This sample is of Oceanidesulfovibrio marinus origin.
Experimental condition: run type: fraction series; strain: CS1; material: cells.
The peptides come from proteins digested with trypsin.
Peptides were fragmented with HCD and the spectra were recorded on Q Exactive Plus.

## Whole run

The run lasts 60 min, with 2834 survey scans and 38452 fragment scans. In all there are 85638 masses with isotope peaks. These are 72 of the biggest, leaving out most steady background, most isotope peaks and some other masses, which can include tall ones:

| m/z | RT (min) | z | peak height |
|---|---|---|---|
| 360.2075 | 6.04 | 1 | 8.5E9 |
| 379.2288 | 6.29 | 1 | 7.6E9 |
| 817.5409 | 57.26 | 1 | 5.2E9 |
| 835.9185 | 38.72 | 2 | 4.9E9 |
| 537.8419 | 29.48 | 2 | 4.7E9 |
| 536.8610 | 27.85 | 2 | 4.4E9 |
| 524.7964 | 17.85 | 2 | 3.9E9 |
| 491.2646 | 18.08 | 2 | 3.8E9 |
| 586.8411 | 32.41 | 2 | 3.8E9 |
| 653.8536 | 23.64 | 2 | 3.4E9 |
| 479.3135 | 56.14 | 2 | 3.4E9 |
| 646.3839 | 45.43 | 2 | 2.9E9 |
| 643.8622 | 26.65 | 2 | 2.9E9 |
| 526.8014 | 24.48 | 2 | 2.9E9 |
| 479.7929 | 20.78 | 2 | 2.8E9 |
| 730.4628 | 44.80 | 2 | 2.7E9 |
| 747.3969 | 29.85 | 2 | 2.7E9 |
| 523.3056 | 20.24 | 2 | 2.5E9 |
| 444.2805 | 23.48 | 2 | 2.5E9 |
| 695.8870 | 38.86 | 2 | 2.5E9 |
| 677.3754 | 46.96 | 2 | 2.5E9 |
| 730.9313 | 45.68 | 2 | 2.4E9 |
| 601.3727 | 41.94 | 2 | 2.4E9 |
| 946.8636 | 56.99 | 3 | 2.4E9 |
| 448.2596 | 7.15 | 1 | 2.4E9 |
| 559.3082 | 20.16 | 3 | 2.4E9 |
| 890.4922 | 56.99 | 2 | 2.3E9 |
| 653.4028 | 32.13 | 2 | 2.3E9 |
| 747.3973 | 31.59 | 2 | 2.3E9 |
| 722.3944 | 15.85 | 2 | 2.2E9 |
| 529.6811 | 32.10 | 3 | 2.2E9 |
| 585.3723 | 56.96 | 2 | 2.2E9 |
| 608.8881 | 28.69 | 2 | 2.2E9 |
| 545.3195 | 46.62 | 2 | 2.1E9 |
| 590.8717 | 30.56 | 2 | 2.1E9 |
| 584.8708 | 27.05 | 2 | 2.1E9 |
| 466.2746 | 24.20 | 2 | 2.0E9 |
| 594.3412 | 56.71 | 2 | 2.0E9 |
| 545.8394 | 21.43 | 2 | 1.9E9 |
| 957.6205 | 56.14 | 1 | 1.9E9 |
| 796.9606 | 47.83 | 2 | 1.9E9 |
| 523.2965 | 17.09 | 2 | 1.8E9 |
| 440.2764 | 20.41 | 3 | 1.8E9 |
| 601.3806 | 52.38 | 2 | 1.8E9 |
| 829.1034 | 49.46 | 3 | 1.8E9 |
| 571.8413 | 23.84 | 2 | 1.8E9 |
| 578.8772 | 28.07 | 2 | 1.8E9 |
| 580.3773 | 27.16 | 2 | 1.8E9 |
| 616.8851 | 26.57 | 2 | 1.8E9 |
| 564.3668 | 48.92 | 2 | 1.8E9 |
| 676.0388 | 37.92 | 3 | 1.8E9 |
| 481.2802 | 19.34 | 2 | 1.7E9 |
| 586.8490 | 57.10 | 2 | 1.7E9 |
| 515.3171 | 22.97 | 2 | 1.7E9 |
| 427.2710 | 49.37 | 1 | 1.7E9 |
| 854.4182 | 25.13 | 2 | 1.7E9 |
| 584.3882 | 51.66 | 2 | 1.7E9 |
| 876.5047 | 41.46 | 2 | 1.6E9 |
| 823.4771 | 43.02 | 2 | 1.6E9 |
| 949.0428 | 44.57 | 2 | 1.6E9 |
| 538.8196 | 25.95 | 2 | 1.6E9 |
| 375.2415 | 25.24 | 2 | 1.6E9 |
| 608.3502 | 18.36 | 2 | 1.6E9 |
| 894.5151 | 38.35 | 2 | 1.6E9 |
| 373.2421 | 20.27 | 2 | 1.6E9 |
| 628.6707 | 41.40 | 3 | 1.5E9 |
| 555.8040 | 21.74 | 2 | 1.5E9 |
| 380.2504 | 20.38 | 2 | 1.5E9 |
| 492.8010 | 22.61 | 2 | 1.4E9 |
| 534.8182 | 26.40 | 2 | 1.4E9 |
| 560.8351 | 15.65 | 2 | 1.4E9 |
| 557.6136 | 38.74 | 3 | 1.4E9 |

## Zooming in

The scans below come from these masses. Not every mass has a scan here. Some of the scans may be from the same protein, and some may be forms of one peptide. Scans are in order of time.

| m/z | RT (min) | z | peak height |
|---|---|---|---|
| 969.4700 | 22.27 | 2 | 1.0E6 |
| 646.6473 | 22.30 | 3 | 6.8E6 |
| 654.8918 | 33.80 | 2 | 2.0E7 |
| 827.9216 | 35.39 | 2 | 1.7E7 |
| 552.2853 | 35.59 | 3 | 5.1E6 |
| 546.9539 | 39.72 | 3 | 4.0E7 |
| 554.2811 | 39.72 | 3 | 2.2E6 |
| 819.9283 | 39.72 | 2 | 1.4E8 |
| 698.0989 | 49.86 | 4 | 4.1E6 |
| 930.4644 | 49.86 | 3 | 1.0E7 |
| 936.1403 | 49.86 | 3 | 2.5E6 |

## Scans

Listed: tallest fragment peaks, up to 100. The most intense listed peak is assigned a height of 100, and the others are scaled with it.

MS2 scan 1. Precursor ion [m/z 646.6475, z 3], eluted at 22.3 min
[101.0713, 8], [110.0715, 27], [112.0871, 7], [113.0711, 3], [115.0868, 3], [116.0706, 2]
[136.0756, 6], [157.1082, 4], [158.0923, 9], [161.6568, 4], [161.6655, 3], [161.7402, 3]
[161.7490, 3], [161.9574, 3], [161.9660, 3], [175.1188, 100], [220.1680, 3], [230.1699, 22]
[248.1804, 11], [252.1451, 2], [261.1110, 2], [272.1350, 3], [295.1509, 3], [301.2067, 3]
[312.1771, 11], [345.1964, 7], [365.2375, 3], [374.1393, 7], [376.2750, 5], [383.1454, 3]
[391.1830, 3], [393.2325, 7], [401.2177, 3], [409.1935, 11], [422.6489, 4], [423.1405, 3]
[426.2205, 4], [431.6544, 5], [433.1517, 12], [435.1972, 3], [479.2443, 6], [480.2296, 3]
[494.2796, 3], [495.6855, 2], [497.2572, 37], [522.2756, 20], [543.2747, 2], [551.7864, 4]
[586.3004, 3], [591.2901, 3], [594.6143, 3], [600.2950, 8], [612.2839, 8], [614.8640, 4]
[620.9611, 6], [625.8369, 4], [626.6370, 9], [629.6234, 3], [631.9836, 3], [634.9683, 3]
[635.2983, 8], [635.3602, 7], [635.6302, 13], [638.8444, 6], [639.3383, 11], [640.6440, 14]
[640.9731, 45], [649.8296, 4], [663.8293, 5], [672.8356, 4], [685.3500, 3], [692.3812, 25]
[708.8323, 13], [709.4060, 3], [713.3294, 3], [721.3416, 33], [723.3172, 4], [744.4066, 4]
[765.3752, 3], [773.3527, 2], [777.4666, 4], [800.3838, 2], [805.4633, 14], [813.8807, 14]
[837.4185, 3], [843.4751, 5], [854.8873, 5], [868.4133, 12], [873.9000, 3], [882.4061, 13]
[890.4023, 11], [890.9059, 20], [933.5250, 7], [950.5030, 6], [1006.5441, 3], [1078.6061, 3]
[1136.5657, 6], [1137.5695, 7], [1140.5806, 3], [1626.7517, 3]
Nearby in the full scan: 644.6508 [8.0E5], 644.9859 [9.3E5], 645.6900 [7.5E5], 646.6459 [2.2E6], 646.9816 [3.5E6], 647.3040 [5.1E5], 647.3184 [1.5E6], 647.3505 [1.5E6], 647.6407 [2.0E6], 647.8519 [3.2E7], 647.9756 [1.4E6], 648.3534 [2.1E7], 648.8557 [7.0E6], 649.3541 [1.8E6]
Ions assigned: 175.1188 is y(1) +R; 312.1771 is y(2) +H; 426.2205 is y(3) +N; 497.2572 is y(4) +A; 612.2839 is y(5) +D; 435.1972 is y(11)^3+; 708.8323 is y(12)^2+ +L; 773.3527 is y(13)^2+ +E; 393.2325 is b(1) +(tmt)-Y; 522.2756 is b(2) +E; 635.3602 is b(3) +L; 692.3812 is b(4) +G; 805.4633 is b(5) +L; 933.5250 is b(6) +Q; 1626.7517 is b(12); 882.4061 is b(13)^2+ +H; 157.1082 is y(1)-H2O; 158.0923 is y(1)-NH3; 295.1509 is y(2)-NH3; 409.1935 is y(3)-NH3; 479.2443 is y(4)-H2O; 480.2296 is y(4)-NH3; 873.9000 is b(13)-NH3^2+; 365.2375 is a(1); 494.2796 is a(2); 777.4666 is a(5); 640.6440 is p-H2O^3+; 640.9731 is p-NH3^3+; 101.0713 is Imm-Q; 110.0715 is Imm-H; 112.0871 is Imm-R-NH3; 136.0756 is Imm-Y; 230.1699 is cleaved tag
Leading candidate: (tmt)-YELGLQQNEDANHR and a sodium ion in place of a proton (+21.982 Da), position not fixed by the fragments
Reliability: high
From: Acyl-CoA dehydrogenase (E8L03_08910, A0ABX6NEM8)

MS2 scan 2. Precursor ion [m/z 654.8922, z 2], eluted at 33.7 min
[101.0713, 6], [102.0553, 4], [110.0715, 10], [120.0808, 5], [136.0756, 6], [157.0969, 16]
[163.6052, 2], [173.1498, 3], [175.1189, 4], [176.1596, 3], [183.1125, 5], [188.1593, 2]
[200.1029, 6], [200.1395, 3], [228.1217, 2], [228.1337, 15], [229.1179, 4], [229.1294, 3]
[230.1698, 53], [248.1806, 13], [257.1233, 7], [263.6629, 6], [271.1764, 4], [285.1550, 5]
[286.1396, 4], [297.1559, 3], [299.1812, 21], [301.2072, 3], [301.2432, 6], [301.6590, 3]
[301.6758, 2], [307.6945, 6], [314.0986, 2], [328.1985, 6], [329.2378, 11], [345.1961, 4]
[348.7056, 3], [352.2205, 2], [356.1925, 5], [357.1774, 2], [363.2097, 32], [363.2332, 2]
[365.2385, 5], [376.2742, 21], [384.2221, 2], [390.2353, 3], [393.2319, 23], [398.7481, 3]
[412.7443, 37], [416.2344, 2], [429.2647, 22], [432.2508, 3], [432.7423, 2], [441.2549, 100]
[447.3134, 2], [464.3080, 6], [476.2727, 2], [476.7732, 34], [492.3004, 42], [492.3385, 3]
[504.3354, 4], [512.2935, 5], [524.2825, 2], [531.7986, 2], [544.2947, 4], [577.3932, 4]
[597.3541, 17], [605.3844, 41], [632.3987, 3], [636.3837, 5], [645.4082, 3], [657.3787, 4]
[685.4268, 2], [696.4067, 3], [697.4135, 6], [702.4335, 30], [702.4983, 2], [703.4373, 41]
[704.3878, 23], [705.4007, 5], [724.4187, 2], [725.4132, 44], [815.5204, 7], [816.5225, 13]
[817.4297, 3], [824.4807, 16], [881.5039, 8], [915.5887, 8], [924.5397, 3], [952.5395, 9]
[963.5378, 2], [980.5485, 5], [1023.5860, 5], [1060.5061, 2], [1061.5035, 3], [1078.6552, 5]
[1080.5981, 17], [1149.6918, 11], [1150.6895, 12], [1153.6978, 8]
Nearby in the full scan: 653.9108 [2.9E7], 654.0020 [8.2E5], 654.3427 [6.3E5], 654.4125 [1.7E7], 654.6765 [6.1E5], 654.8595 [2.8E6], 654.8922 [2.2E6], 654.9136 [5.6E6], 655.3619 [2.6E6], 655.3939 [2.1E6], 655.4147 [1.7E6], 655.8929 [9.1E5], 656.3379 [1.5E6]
Ions assigned: 376.2742 is y(1) +K(tmt); 704.3878 is y(4) +PAC(cam); 980.5485 is y(6) +YI; 329.2378 is b(1) +(tmt)-V; 492.3004 is b(2) +Y; 605.3844 is b(3) +I; 702.4335 is b(4) +P; 301.2432 is a(1); 464.3080 is a(2); 577.3932 is a(3); 136.0756 is Imm-Y; 230.1698 is cleaved tag
Leading candidate: (tmt)-VYIPAC(cam)K(tmt)
Reliability: moderate
From: Acyl-CoA dehydrogenase (E8L03_08910, A0ABX6NEM8), if the peptide is right

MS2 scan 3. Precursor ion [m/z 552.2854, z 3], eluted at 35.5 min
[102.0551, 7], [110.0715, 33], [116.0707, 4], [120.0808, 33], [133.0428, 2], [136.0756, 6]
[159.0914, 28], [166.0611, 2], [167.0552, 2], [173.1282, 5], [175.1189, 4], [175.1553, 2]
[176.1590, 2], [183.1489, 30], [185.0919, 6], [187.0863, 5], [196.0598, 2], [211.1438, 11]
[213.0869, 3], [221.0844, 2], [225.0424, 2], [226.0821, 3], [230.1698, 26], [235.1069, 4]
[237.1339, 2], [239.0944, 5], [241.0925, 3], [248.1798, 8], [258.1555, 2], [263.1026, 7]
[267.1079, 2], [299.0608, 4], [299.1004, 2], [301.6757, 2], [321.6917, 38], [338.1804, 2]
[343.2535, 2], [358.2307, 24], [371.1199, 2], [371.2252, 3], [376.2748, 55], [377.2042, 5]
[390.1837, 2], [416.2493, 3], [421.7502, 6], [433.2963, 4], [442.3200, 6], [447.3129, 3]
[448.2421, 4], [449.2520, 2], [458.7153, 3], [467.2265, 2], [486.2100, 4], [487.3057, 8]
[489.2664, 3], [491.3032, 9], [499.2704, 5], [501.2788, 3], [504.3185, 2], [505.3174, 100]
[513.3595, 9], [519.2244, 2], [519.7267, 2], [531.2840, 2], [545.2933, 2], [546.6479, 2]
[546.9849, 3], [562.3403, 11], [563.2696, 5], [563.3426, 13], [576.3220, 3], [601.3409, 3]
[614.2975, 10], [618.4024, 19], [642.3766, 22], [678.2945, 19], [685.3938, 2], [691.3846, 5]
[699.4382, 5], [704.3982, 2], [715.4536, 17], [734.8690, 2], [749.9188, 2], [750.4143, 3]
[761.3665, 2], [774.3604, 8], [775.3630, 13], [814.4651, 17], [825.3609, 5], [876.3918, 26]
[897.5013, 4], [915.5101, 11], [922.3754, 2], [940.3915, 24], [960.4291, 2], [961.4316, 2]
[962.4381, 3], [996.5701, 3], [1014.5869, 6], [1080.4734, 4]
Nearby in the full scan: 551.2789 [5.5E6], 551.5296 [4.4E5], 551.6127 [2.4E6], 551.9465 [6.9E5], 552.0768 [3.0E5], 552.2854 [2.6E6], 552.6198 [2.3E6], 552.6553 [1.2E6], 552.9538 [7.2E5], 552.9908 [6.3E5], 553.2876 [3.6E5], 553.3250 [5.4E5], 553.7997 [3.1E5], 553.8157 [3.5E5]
Ions assigned: 376.2748 is y(1) +K(tmt); 505.3174 is y(2) +E; 618.4024 is y(3) +I; 715.4536 is y(4) +P; 358.2307 is y(4)^2+; 377.2042 is b(1) +(tmt)-M(ox); 448.2421 is b(2) +A; 563.2696 is b(3) +D; 678.2945 is b(4) +D; 825.3609 is b(5) +F; 940.3915 is b(6) +D; 487.3057 is y(2)-H2O; 499.2704 is b(3)-CH4SO; 614.2975 is b(4)-CH4SO; 761.3665 is b(5)-CH4SO; 876.3918 is b(6)-CH4SO; 922.3754 is b(6)-H2O; 102.0551 is Imm-E; 120.0808 is Imm-F; 230.1698 is cleaved tag
Leading candidate: (tmt)-M(ox)ADDFDPIEK(tmt)
Reliability: very high
From: Acyl-CoA dehydrogenase (E8L03_08910, A0ABX6NEM8)
Probable second peptide in the scan: (tmt)-LVAWDTVHEK(tmt) (3+), giving 442.3200 is b(2); 513.3595 is b(3); 642.3766 is y(3); 699.4382 is b(4); 814.4651 is b(5); 915.5101 is b(6); 1014.5869 is b(7)

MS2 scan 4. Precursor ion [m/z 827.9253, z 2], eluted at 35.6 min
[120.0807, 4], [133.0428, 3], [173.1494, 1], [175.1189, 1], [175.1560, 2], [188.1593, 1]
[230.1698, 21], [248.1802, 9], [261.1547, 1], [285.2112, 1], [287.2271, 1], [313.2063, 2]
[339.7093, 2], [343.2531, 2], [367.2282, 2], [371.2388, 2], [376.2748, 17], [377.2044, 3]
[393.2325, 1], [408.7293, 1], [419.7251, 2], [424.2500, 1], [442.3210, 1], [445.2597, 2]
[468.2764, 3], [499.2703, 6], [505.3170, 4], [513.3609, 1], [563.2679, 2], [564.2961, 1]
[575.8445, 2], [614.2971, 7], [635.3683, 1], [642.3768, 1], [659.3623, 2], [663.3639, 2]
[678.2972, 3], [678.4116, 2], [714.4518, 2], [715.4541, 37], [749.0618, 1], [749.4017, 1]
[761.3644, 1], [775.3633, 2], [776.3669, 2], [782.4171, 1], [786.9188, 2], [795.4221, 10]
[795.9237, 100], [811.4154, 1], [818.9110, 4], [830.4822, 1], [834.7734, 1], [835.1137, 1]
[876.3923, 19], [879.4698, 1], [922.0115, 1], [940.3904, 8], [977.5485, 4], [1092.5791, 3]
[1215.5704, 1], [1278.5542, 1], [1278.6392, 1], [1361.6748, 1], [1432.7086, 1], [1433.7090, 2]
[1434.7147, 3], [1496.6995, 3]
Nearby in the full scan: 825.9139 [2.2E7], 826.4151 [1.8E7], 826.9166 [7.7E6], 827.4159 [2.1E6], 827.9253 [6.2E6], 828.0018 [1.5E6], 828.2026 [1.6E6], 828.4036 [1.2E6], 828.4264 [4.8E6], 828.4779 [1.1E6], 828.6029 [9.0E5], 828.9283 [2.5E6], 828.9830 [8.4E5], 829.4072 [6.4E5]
Same neutral mass as scan 3, at another charge and at about the same time. Recurring here: scan 3's b(1), b(3), b(4), b(6), y(1), y(2) and y(4).
Ions assigned: 376.2748 is y(1) +K(tmt); 505.3170 is y(2) +E; 715.4541 is y(4) +PI; 830.4822 is y(5) +D; 977.5485 is y(6) +F; 1092.5791 is y(7) +D; 1278.6392 is y(9) +AD; 377.2044 is b(1) +(tmt)-M(ox); 563.2679 is b(3) +AD; 678.2972 is b(4) +D; 940.3904 is b(6) +FD; 499.2703 is b(3)-CH4SO; 614.2971 is b(4)-CH4SO; 761.3644 is b(5)-CH4SO; 876.3923 is b(6)-CH4SO; 1215.5704 is b(9)-CH4SO; 795.9237 is p-CH4SO^2+; 818.9110 is p-H2O^2+; 120.0807 is Imm-F; 230.1698 is cleaved tag
Leading candidate: (tmt)-M(ox)ADDFDPIEK(tmt)
Reliability: very high
From: Acyl-CoA dehydrogenase (E8L03_08910, A0ABX6NEM8)

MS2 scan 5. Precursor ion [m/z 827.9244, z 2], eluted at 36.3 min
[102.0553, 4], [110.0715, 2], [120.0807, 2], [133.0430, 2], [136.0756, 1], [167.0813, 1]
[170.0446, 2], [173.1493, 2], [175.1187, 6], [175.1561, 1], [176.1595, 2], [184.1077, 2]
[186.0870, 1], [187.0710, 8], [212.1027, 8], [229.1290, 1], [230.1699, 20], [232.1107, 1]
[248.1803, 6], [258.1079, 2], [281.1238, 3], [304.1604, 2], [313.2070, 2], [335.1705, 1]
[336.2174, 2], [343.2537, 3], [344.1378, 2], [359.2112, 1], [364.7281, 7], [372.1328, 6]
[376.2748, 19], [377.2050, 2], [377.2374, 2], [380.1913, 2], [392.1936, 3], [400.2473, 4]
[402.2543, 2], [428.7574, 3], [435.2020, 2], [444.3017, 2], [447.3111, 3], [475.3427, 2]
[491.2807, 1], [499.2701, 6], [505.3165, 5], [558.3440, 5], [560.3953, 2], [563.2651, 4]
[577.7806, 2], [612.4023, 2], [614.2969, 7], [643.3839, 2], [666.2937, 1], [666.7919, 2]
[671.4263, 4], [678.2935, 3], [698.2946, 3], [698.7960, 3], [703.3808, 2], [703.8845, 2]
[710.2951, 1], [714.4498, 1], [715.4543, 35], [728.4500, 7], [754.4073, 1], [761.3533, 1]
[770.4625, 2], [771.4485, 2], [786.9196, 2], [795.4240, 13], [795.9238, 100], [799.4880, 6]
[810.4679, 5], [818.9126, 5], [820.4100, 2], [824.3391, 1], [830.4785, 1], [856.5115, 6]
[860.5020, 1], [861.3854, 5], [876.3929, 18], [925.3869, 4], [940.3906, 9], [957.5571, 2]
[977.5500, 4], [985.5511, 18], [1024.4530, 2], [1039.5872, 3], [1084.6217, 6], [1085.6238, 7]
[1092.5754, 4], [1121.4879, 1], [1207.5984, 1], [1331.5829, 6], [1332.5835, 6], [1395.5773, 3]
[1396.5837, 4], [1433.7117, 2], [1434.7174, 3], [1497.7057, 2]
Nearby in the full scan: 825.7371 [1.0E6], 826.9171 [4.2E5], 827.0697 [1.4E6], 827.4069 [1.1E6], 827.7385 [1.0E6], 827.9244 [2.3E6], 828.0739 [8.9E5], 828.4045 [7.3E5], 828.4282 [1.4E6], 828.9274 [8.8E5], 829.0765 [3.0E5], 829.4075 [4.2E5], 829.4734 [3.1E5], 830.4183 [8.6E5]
Same neutral mass as scan 3, in a different charge state. Shared peaks include that scan's b(1), b(3), b(4), b(6), y(1), y(2) and y(4).
Ions assigned: 376.2748 is y(1) +K(tmt); 505.3165 is y(2) +E; 715.4543 is y(4) +PI; 830.4785 is y(5) +D; 977.5500 is y(6) +F; 1092.5754 is y(7) +D; 1207.5984 is y(8) +D; 377.2050 is b(1) +(tmt)-M(ox); 563.2651 is b(3) +AD; 678.2935 is b(4) +D; 940.3906 is b(6) +FD; 499.2701 is b(3)-CH4SO; 614.2969 is b(4)-CH4SO; 876.3929 is b(6)-CH4SO; 795.9238 is p-CH4SO^2+; 818.9126 is p-H2O^2+; 102.0553 is Imm-E; 120.0807 is Imm-F; 230.1699 is cleaved tag
Leading candidate: (tmt)-M(ox)ADDFDPIEK(tmt)
Reliability: very high
From: Acyl-CoA dehydrogenase (E8L03_08910, A0ABX6NEM8)
Probable second peptide in the scan: (tmt)-LTNLGAGEVPNC(cam)VTNM(ox)QMER (3+), giving 175.1187 is y(1); 304.1604 is y(2); 435.2020 is y(3); 444.3017 is b(2); 558.3440 is b(3); 671.4263 is b(4); 710.2951 is y(5); 728.4500 is b(5); 799.4880 is b(6); 824.3391 is y(6); 856.5115 is b(7); 925.3869 is y(7); 985.5511 is b(8); 1024.4530 is y(8); 1084.6217 is b(9); 1395.5773 is y(11)

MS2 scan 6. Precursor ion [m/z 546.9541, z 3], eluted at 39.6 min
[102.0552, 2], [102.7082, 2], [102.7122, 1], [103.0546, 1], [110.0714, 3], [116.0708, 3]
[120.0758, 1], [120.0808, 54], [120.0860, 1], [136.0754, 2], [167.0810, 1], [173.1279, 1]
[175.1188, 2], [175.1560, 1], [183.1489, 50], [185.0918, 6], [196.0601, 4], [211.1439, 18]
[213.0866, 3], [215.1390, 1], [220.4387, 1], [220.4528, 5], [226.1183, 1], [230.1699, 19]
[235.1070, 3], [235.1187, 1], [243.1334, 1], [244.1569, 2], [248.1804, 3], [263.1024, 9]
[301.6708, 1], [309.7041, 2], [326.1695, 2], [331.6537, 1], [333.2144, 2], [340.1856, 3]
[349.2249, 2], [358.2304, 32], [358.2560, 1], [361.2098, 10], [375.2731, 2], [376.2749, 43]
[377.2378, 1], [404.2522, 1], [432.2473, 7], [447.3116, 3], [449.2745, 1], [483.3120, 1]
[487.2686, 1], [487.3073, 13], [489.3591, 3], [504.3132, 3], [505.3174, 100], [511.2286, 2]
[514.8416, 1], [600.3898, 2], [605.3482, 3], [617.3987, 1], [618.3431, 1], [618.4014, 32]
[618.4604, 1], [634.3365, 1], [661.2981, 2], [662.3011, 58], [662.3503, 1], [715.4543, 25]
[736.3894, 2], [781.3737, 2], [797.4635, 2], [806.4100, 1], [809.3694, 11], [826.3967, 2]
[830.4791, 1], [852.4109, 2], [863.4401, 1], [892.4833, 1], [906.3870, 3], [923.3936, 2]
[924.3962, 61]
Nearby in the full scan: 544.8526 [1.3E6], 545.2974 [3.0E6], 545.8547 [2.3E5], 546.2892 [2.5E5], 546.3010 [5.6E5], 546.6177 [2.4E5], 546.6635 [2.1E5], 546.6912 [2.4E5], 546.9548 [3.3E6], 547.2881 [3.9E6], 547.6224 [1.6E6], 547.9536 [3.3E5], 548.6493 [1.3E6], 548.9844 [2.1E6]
Relative to scan 5, this peptide measures about 15.99 Da lighter. The peaks in common include that scan's y(1), y(2), y(4) and y(5). Moved by the same mass: that scan's b(1) to 361.2098, b(4) to 662.3011, b(6) to 924.3962.
Ions assigned: 376.2749 is y(1) +K(tmt); 505.3174 is y(2) +E; 618.4014 is y(3) +I; 309.7041 is y(3)^2+; 715.4543 is y(4) +P; 358.2304 is y(4)^2+; 830.4791 is y(5) +D; 361.2098 is b(1) +(tmt)-M; 432.2473 is b(2) +A; 662.3011 is b(4) +DD; 809.3694 is b(5) +F; 924.3962 is b(6) +D; 487.3073 is y(2)-H2O; 244.1569 is y(2)-H2O^2+; 600.3898 is y(3)-H2O; 349.2249 is y(4)-H2O^2+; 906.3870 is b(6)-H2O; 333.2144 is a(1); 404.2522 is a(2); 781.3737 is a(5); 183.1489 is internal-PI-CO; 185.0918 is internal-DP-CO; 211.1439 is internal-PI; 213.0866 is internal-DP; 215.1390 is internal-IE-CO; 235.1070 is internal-DF-CO; 243.1334 is internal-IE; 263.1024 is internal-DF; 326.1695 is internal-DPI; 340.1856 is internal-PIE; 102.0552 is Imm-E; 120.0808 is Imm-F; 230.1699 is cleaved tag
Leading candidate: (tmt)-MADDFDPIEK(tmt)
Reliability: very high
From: Acyl-CoA dehydrogenase (E8L03_08910, A0ABX6NEM8)

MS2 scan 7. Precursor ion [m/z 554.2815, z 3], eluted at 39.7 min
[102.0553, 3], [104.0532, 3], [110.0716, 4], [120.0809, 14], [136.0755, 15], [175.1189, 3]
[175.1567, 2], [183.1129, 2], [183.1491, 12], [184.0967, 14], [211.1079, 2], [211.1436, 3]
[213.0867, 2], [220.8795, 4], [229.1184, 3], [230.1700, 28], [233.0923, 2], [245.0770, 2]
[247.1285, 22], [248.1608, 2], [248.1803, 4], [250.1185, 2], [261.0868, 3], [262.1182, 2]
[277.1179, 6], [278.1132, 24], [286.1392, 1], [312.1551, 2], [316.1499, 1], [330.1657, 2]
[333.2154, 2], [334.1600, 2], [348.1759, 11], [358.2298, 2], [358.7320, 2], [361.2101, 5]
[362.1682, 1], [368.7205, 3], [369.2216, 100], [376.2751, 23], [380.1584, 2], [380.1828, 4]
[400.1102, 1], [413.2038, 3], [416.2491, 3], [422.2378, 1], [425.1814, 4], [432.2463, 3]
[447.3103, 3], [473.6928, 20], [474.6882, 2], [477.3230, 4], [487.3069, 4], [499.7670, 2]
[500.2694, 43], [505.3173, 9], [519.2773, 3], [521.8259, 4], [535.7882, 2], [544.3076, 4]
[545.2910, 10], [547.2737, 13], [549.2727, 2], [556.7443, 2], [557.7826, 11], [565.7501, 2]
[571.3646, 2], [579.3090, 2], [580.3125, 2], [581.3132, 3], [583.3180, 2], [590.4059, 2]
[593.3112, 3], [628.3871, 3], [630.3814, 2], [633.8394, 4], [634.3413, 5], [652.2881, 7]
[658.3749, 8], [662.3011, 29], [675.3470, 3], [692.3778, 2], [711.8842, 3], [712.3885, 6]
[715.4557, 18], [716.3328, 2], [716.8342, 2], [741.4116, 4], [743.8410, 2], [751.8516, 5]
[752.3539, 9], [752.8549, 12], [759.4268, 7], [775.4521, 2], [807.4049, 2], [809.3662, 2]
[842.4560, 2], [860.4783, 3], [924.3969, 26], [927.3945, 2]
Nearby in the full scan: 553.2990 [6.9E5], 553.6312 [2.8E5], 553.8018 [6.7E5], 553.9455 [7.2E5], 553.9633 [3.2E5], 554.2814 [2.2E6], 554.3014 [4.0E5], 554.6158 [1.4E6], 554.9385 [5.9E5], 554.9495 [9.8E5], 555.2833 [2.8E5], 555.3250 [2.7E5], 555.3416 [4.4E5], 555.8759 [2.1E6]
Relative to scan 6, the neutral mass is about 21.98 Da heavier. The peaks in common include scan 6's b(1), b(2), b(4), b(5), y(1), y(2), y(4) and y(4)^2+.
Ions assigned: 376.2751 is y(1) +K(tmt); 505.3173 is y(2) +E; 715.4557 is y(4) +PI; 358.2298 is y(4)^2+; 500.2694 is y(6)^2+ +FD(na); 557.7826 is y(7)^2+ +D; 361.2101 is b(1) +(tmt)-M; 432.2463 is b(2) +A; 547.2737 is b(3) +D; 662.3011 is b(4) +D; 809.3662 is b(5) +F; 487.3069 is y(2)-H2O; 549.2727 is y(7)-NH3^2+; 333.2154 is a(1); 519.2773 is a(3); 400.1102 is internal-DFD(na); 102.0553 is Imm-E; 104.0532 is Imm-M; 120.0809 is Imm-F; 230.1700 is cleaved tag
Leading candidate: (tmt)-MADDFDPIEK(tmt) with a sodium ion in place of a proton (+21.982 Da); the site is not settled
Reliability: high
From: Acyl-CoA dehydrogenase (E8L03_08910, A0ABX6NEM8)

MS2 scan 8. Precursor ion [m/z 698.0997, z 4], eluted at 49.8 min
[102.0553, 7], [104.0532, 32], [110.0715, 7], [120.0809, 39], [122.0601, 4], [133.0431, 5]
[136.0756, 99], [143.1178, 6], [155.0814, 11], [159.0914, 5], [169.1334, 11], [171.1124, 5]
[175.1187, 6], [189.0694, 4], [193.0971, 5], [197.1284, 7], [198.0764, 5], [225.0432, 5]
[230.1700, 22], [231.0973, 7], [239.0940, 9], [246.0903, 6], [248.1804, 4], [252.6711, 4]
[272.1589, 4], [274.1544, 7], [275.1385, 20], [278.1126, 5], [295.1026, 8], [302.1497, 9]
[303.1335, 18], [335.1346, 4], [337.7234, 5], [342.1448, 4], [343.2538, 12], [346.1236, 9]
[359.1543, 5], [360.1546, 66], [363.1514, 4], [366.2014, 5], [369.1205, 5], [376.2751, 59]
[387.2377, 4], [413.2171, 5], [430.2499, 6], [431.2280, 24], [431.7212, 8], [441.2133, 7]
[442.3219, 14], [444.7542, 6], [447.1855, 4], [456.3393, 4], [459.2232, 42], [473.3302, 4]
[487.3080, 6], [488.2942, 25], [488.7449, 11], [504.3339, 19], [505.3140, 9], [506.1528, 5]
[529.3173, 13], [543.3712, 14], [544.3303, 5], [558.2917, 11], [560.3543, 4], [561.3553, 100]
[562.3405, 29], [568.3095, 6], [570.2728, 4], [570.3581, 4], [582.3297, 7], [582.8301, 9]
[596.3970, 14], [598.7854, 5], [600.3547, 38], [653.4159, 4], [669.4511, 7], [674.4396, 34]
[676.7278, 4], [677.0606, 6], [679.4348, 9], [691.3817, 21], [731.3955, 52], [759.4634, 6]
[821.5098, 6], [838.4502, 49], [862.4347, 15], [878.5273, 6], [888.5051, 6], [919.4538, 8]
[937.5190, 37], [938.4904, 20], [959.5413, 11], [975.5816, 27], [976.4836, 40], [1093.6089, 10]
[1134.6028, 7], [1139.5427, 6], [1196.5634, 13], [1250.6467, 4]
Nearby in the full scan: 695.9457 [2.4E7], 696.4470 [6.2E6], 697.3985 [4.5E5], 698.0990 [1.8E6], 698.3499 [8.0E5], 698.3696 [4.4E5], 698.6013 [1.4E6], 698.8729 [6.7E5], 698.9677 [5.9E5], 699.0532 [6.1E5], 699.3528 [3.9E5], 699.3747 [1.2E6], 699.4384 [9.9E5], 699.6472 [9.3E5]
Ions assigned: 376.2751 is y(1) +K(tmt); 504.3339 is y(2) +Q; 252.6711 is y(2)^2+; 561.3553 is y(3) +G; 674.4396 is y(4) +L; 337.7234 is y(4)^2+; 821.5098 is y(5) +F; 878.5273 is y(6) +G; 975.5816 is y(7) +P; 488.2942 is y(7)^2+; 568.3095 is y(8)^2+ +C(cam); 1250.6467 is y(9) +D; 430.2499 is b(2) +(tmt)-EA; 529.3173 is b(3) +V; 600.3547 is b(4) +A; 731.3955 is b(5) +M; 862.4347 is b(6) +M; 919.4538 is b(7) +G; 976.4836 is b(8) +G; 1139.5427 is b(9) +Y; 1196.5634 is b(10) +G; 487.3080 is y(2)-NH3; 544.3303 is y(3)-NH3; 143.1178 is internal-AV-CO; 155.0814 is internal-PG; 171.1124 is internal-AV; 189.0694 is internal-MG; 231.0973 is internal-TE; 246.0903 is internal-MGG; 272.1589 is internal-GIT; 278.1126 is internal-GGY; 302.1497 is internal-PGF; 335.1346 is internal-GGYG; 346.1236 is internal-TED; 506.1528 is internal-TEDC(cam); 102.0553 is Imm-E; 104.0532 is Imm-M; 120.0809 is Imm-F; 133.0431 is Imm-C(cam); 136.0756 is Imm-Y; 230.1700 is cleaved tag
Leading candidate: (tmt)-EAVAMMGGYGITEDC(cam)PGFLGQK(tmt)
Reliability: very high
From: Acyl-CoA dehydrogenase (E8L03_08910, A0ABX6NEM8)

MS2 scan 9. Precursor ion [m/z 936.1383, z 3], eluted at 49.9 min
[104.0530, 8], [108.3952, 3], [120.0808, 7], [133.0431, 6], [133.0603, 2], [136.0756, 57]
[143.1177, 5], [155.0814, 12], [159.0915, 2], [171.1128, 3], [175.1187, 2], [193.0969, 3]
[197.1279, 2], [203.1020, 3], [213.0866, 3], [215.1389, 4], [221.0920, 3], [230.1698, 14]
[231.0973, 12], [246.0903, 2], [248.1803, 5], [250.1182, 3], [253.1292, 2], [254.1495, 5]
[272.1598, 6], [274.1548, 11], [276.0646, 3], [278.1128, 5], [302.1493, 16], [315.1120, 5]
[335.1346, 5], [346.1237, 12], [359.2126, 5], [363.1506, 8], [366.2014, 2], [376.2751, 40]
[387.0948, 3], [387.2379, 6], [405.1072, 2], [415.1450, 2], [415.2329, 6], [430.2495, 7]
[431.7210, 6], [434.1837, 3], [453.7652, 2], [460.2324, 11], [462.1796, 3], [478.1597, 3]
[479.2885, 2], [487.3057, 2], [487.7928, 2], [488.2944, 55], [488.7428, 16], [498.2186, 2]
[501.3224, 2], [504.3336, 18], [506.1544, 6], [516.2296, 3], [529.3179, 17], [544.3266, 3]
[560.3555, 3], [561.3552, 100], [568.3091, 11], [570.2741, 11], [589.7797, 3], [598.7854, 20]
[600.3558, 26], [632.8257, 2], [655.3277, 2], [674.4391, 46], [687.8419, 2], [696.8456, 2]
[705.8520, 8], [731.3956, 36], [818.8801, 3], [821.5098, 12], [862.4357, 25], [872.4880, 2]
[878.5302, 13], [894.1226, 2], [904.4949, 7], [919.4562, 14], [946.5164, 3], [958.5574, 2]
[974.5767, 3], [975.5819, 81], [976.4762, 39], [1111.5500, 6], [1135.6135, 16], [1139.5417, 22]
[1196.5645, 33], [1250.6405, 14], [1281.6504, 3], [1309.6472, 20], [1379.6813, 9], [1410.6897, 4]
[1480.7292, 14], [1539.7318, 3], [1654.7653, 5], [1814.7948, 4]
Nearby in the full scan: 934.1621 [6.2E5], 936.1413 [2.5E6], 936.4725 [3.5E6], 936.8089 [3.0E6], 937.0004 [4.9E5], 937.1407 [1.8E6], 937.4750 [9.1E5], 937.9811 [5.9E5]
Ions assigned: 376.2751 is y(1) +K(tmt); 504.3336 is y(2) +Q; 561.3552 is y(3) +G; 674.4391 is y(4) +L; 821.5098 is y(5) +F; 878.5302 is y(6) +G; 359.2126 is b(1) +(tmt)-E; 430.2495 is b(2) +A; 529.3179 is b(3) +V; 600.3558 is b(4) +A; 731.3956 is b(5) +M; 862.4357 is b(6) +M; 919.4562 is b(7) +G; 976.4762 is b(8) +G; 1139.5417 is b(9) +Y; 1196.5645 is b(10) +G; 1309.6472 is b(11) +I; 1410.6897 is b(12) +T; 1539.7318 is b(13) +E; 1654.7653 is b(14) +D; 1814.7948 is b(15) +C(cam); 487.3057 is y(2)-NH3; 544.3266 is y(3)-NH3; 501.3224 is a(3); 1111.5500 is a(9); 1281.6504 is a(11); 143.1177 is internal-AV-CO; 171.1128 is internal-AV; 193.0969 is internal-GY-CO; 197.1279 is internal-IT-H2O; 203.1020 is internal-TE-CO; 213.0866 is internal-TE-H2O; 215.1389 is internal-IT; 221.0920 is internal-GY; 231.0973 is internal-TE; 246.0903 is internal-MGG; 254.1495 is internal-GIT-H2O; 272.1598 is internal-GIT; 276.0646 is internal-DC(cam); 278.1128 is internal-GGY; 335.1346 is internal-GGYG; 346.1237 is internal-TED; 387.0948 is internal-EDC(cam)-H2O; 405.1072 is internal-EDC(cam); 506.1544 is internal-TEDC(cam); 104.0530 is Imm-M; 120.0808 is Imm-F; 133.0431 is Imm-C(cam); 136.0756 is Imm-Y; 230.1698 is cleaved tag
Leading candidate: (tmt)-EAVAMMGGYGITEDC(cam)P(ox)GFLGQK(tmt) via the M+1 peak
Reliability: high
From: Acyl-CoA dehydrogenase (E8L03_08910, A0ABX6NEM8)

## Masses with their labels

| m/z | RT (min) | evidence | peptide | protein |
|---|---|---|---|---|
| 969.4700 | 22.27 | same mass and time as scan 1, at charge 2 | (tmt)-YELGLQQNEDANHR + a sodium ion in place of a proton (+21.982 Da) (site open) | Acyl-CoA dehydrogenase (A0ABX6NEM8) |
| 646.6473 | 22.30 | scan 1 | (tmt)-YELGLQQNEDANHR plus a sodium ion in place of a proton (+21.982 Da), site not determined | Acyl-CoA dehydrogenase (A0ABX6NEM8) |
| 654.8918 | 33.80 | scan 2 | (tmt)-VYIPAC(cam)K(tmt) (uncertain) | Acyl-CoA dehydrogenase (A0ABX6NEM8), if the peptide is right |
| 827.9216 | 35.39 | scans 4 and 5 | (tmt)-M(ox)ADDFDPIEK(tmt) | Acyl-CoA dehydrogenase (A0ABX6NEM8) |
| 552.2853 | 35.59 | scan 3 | (tmt)-M(ox)ADDFDPIEK(tmt) | Acyl-CoA dehydrogenase (A0ABX6NEM8) |
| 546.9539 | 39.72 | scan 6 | (tmt)-MADDFDPIEK(tmt) | Acyl-CoA dehydrogenase (A0ABX6NEM8) |
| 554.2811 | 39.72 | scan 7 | (tmt)-MADDFDPIEK(tmt) + a sodium ion in place of a proton (+21.982 Da) (site open) | Acyl-CoA dehydrogenase (A0ABX6NEM8) |
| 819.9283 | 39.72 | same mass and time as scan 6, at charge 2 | (tmt)-MADDFDPIEK(tmt) | Acyl-CoA dehydrogenase (A0ABX6NEM8) |
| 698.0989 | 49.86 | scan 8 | (tmt)-EAVAMMGGYGITEDC(cam)PGFLGQK(tmt) | Acyl-CoA dehydrogenase (A0ABX6NEM8) |
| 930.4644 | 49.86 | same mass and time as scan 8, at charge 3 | (tmt)-EAVAMMGGYGITEDC(cam)PGFLGQK(tmt) | Acyl-CoA dehydrogenase (A0ABX6NEM8) |
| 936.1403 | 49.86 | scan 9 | (tmt)-EAVAMMGGYGITEDC(cam)P(ox)GFLGQK(tmt) via the M+1 peak | Acyl-CoA dehydrogenase (A0ABX6NEM8) |

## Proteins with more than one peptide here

- Scans 1, 3, 4, 5, 6, 7, 8 and 9: 3 peptides of Acyl-CoA dehydrogenase (E8L03_08910, A0ABX6NEM8). These scans cover residues 326-339, 360-369 and 455-476 of its 700 residues. Scan 2 may belong here too.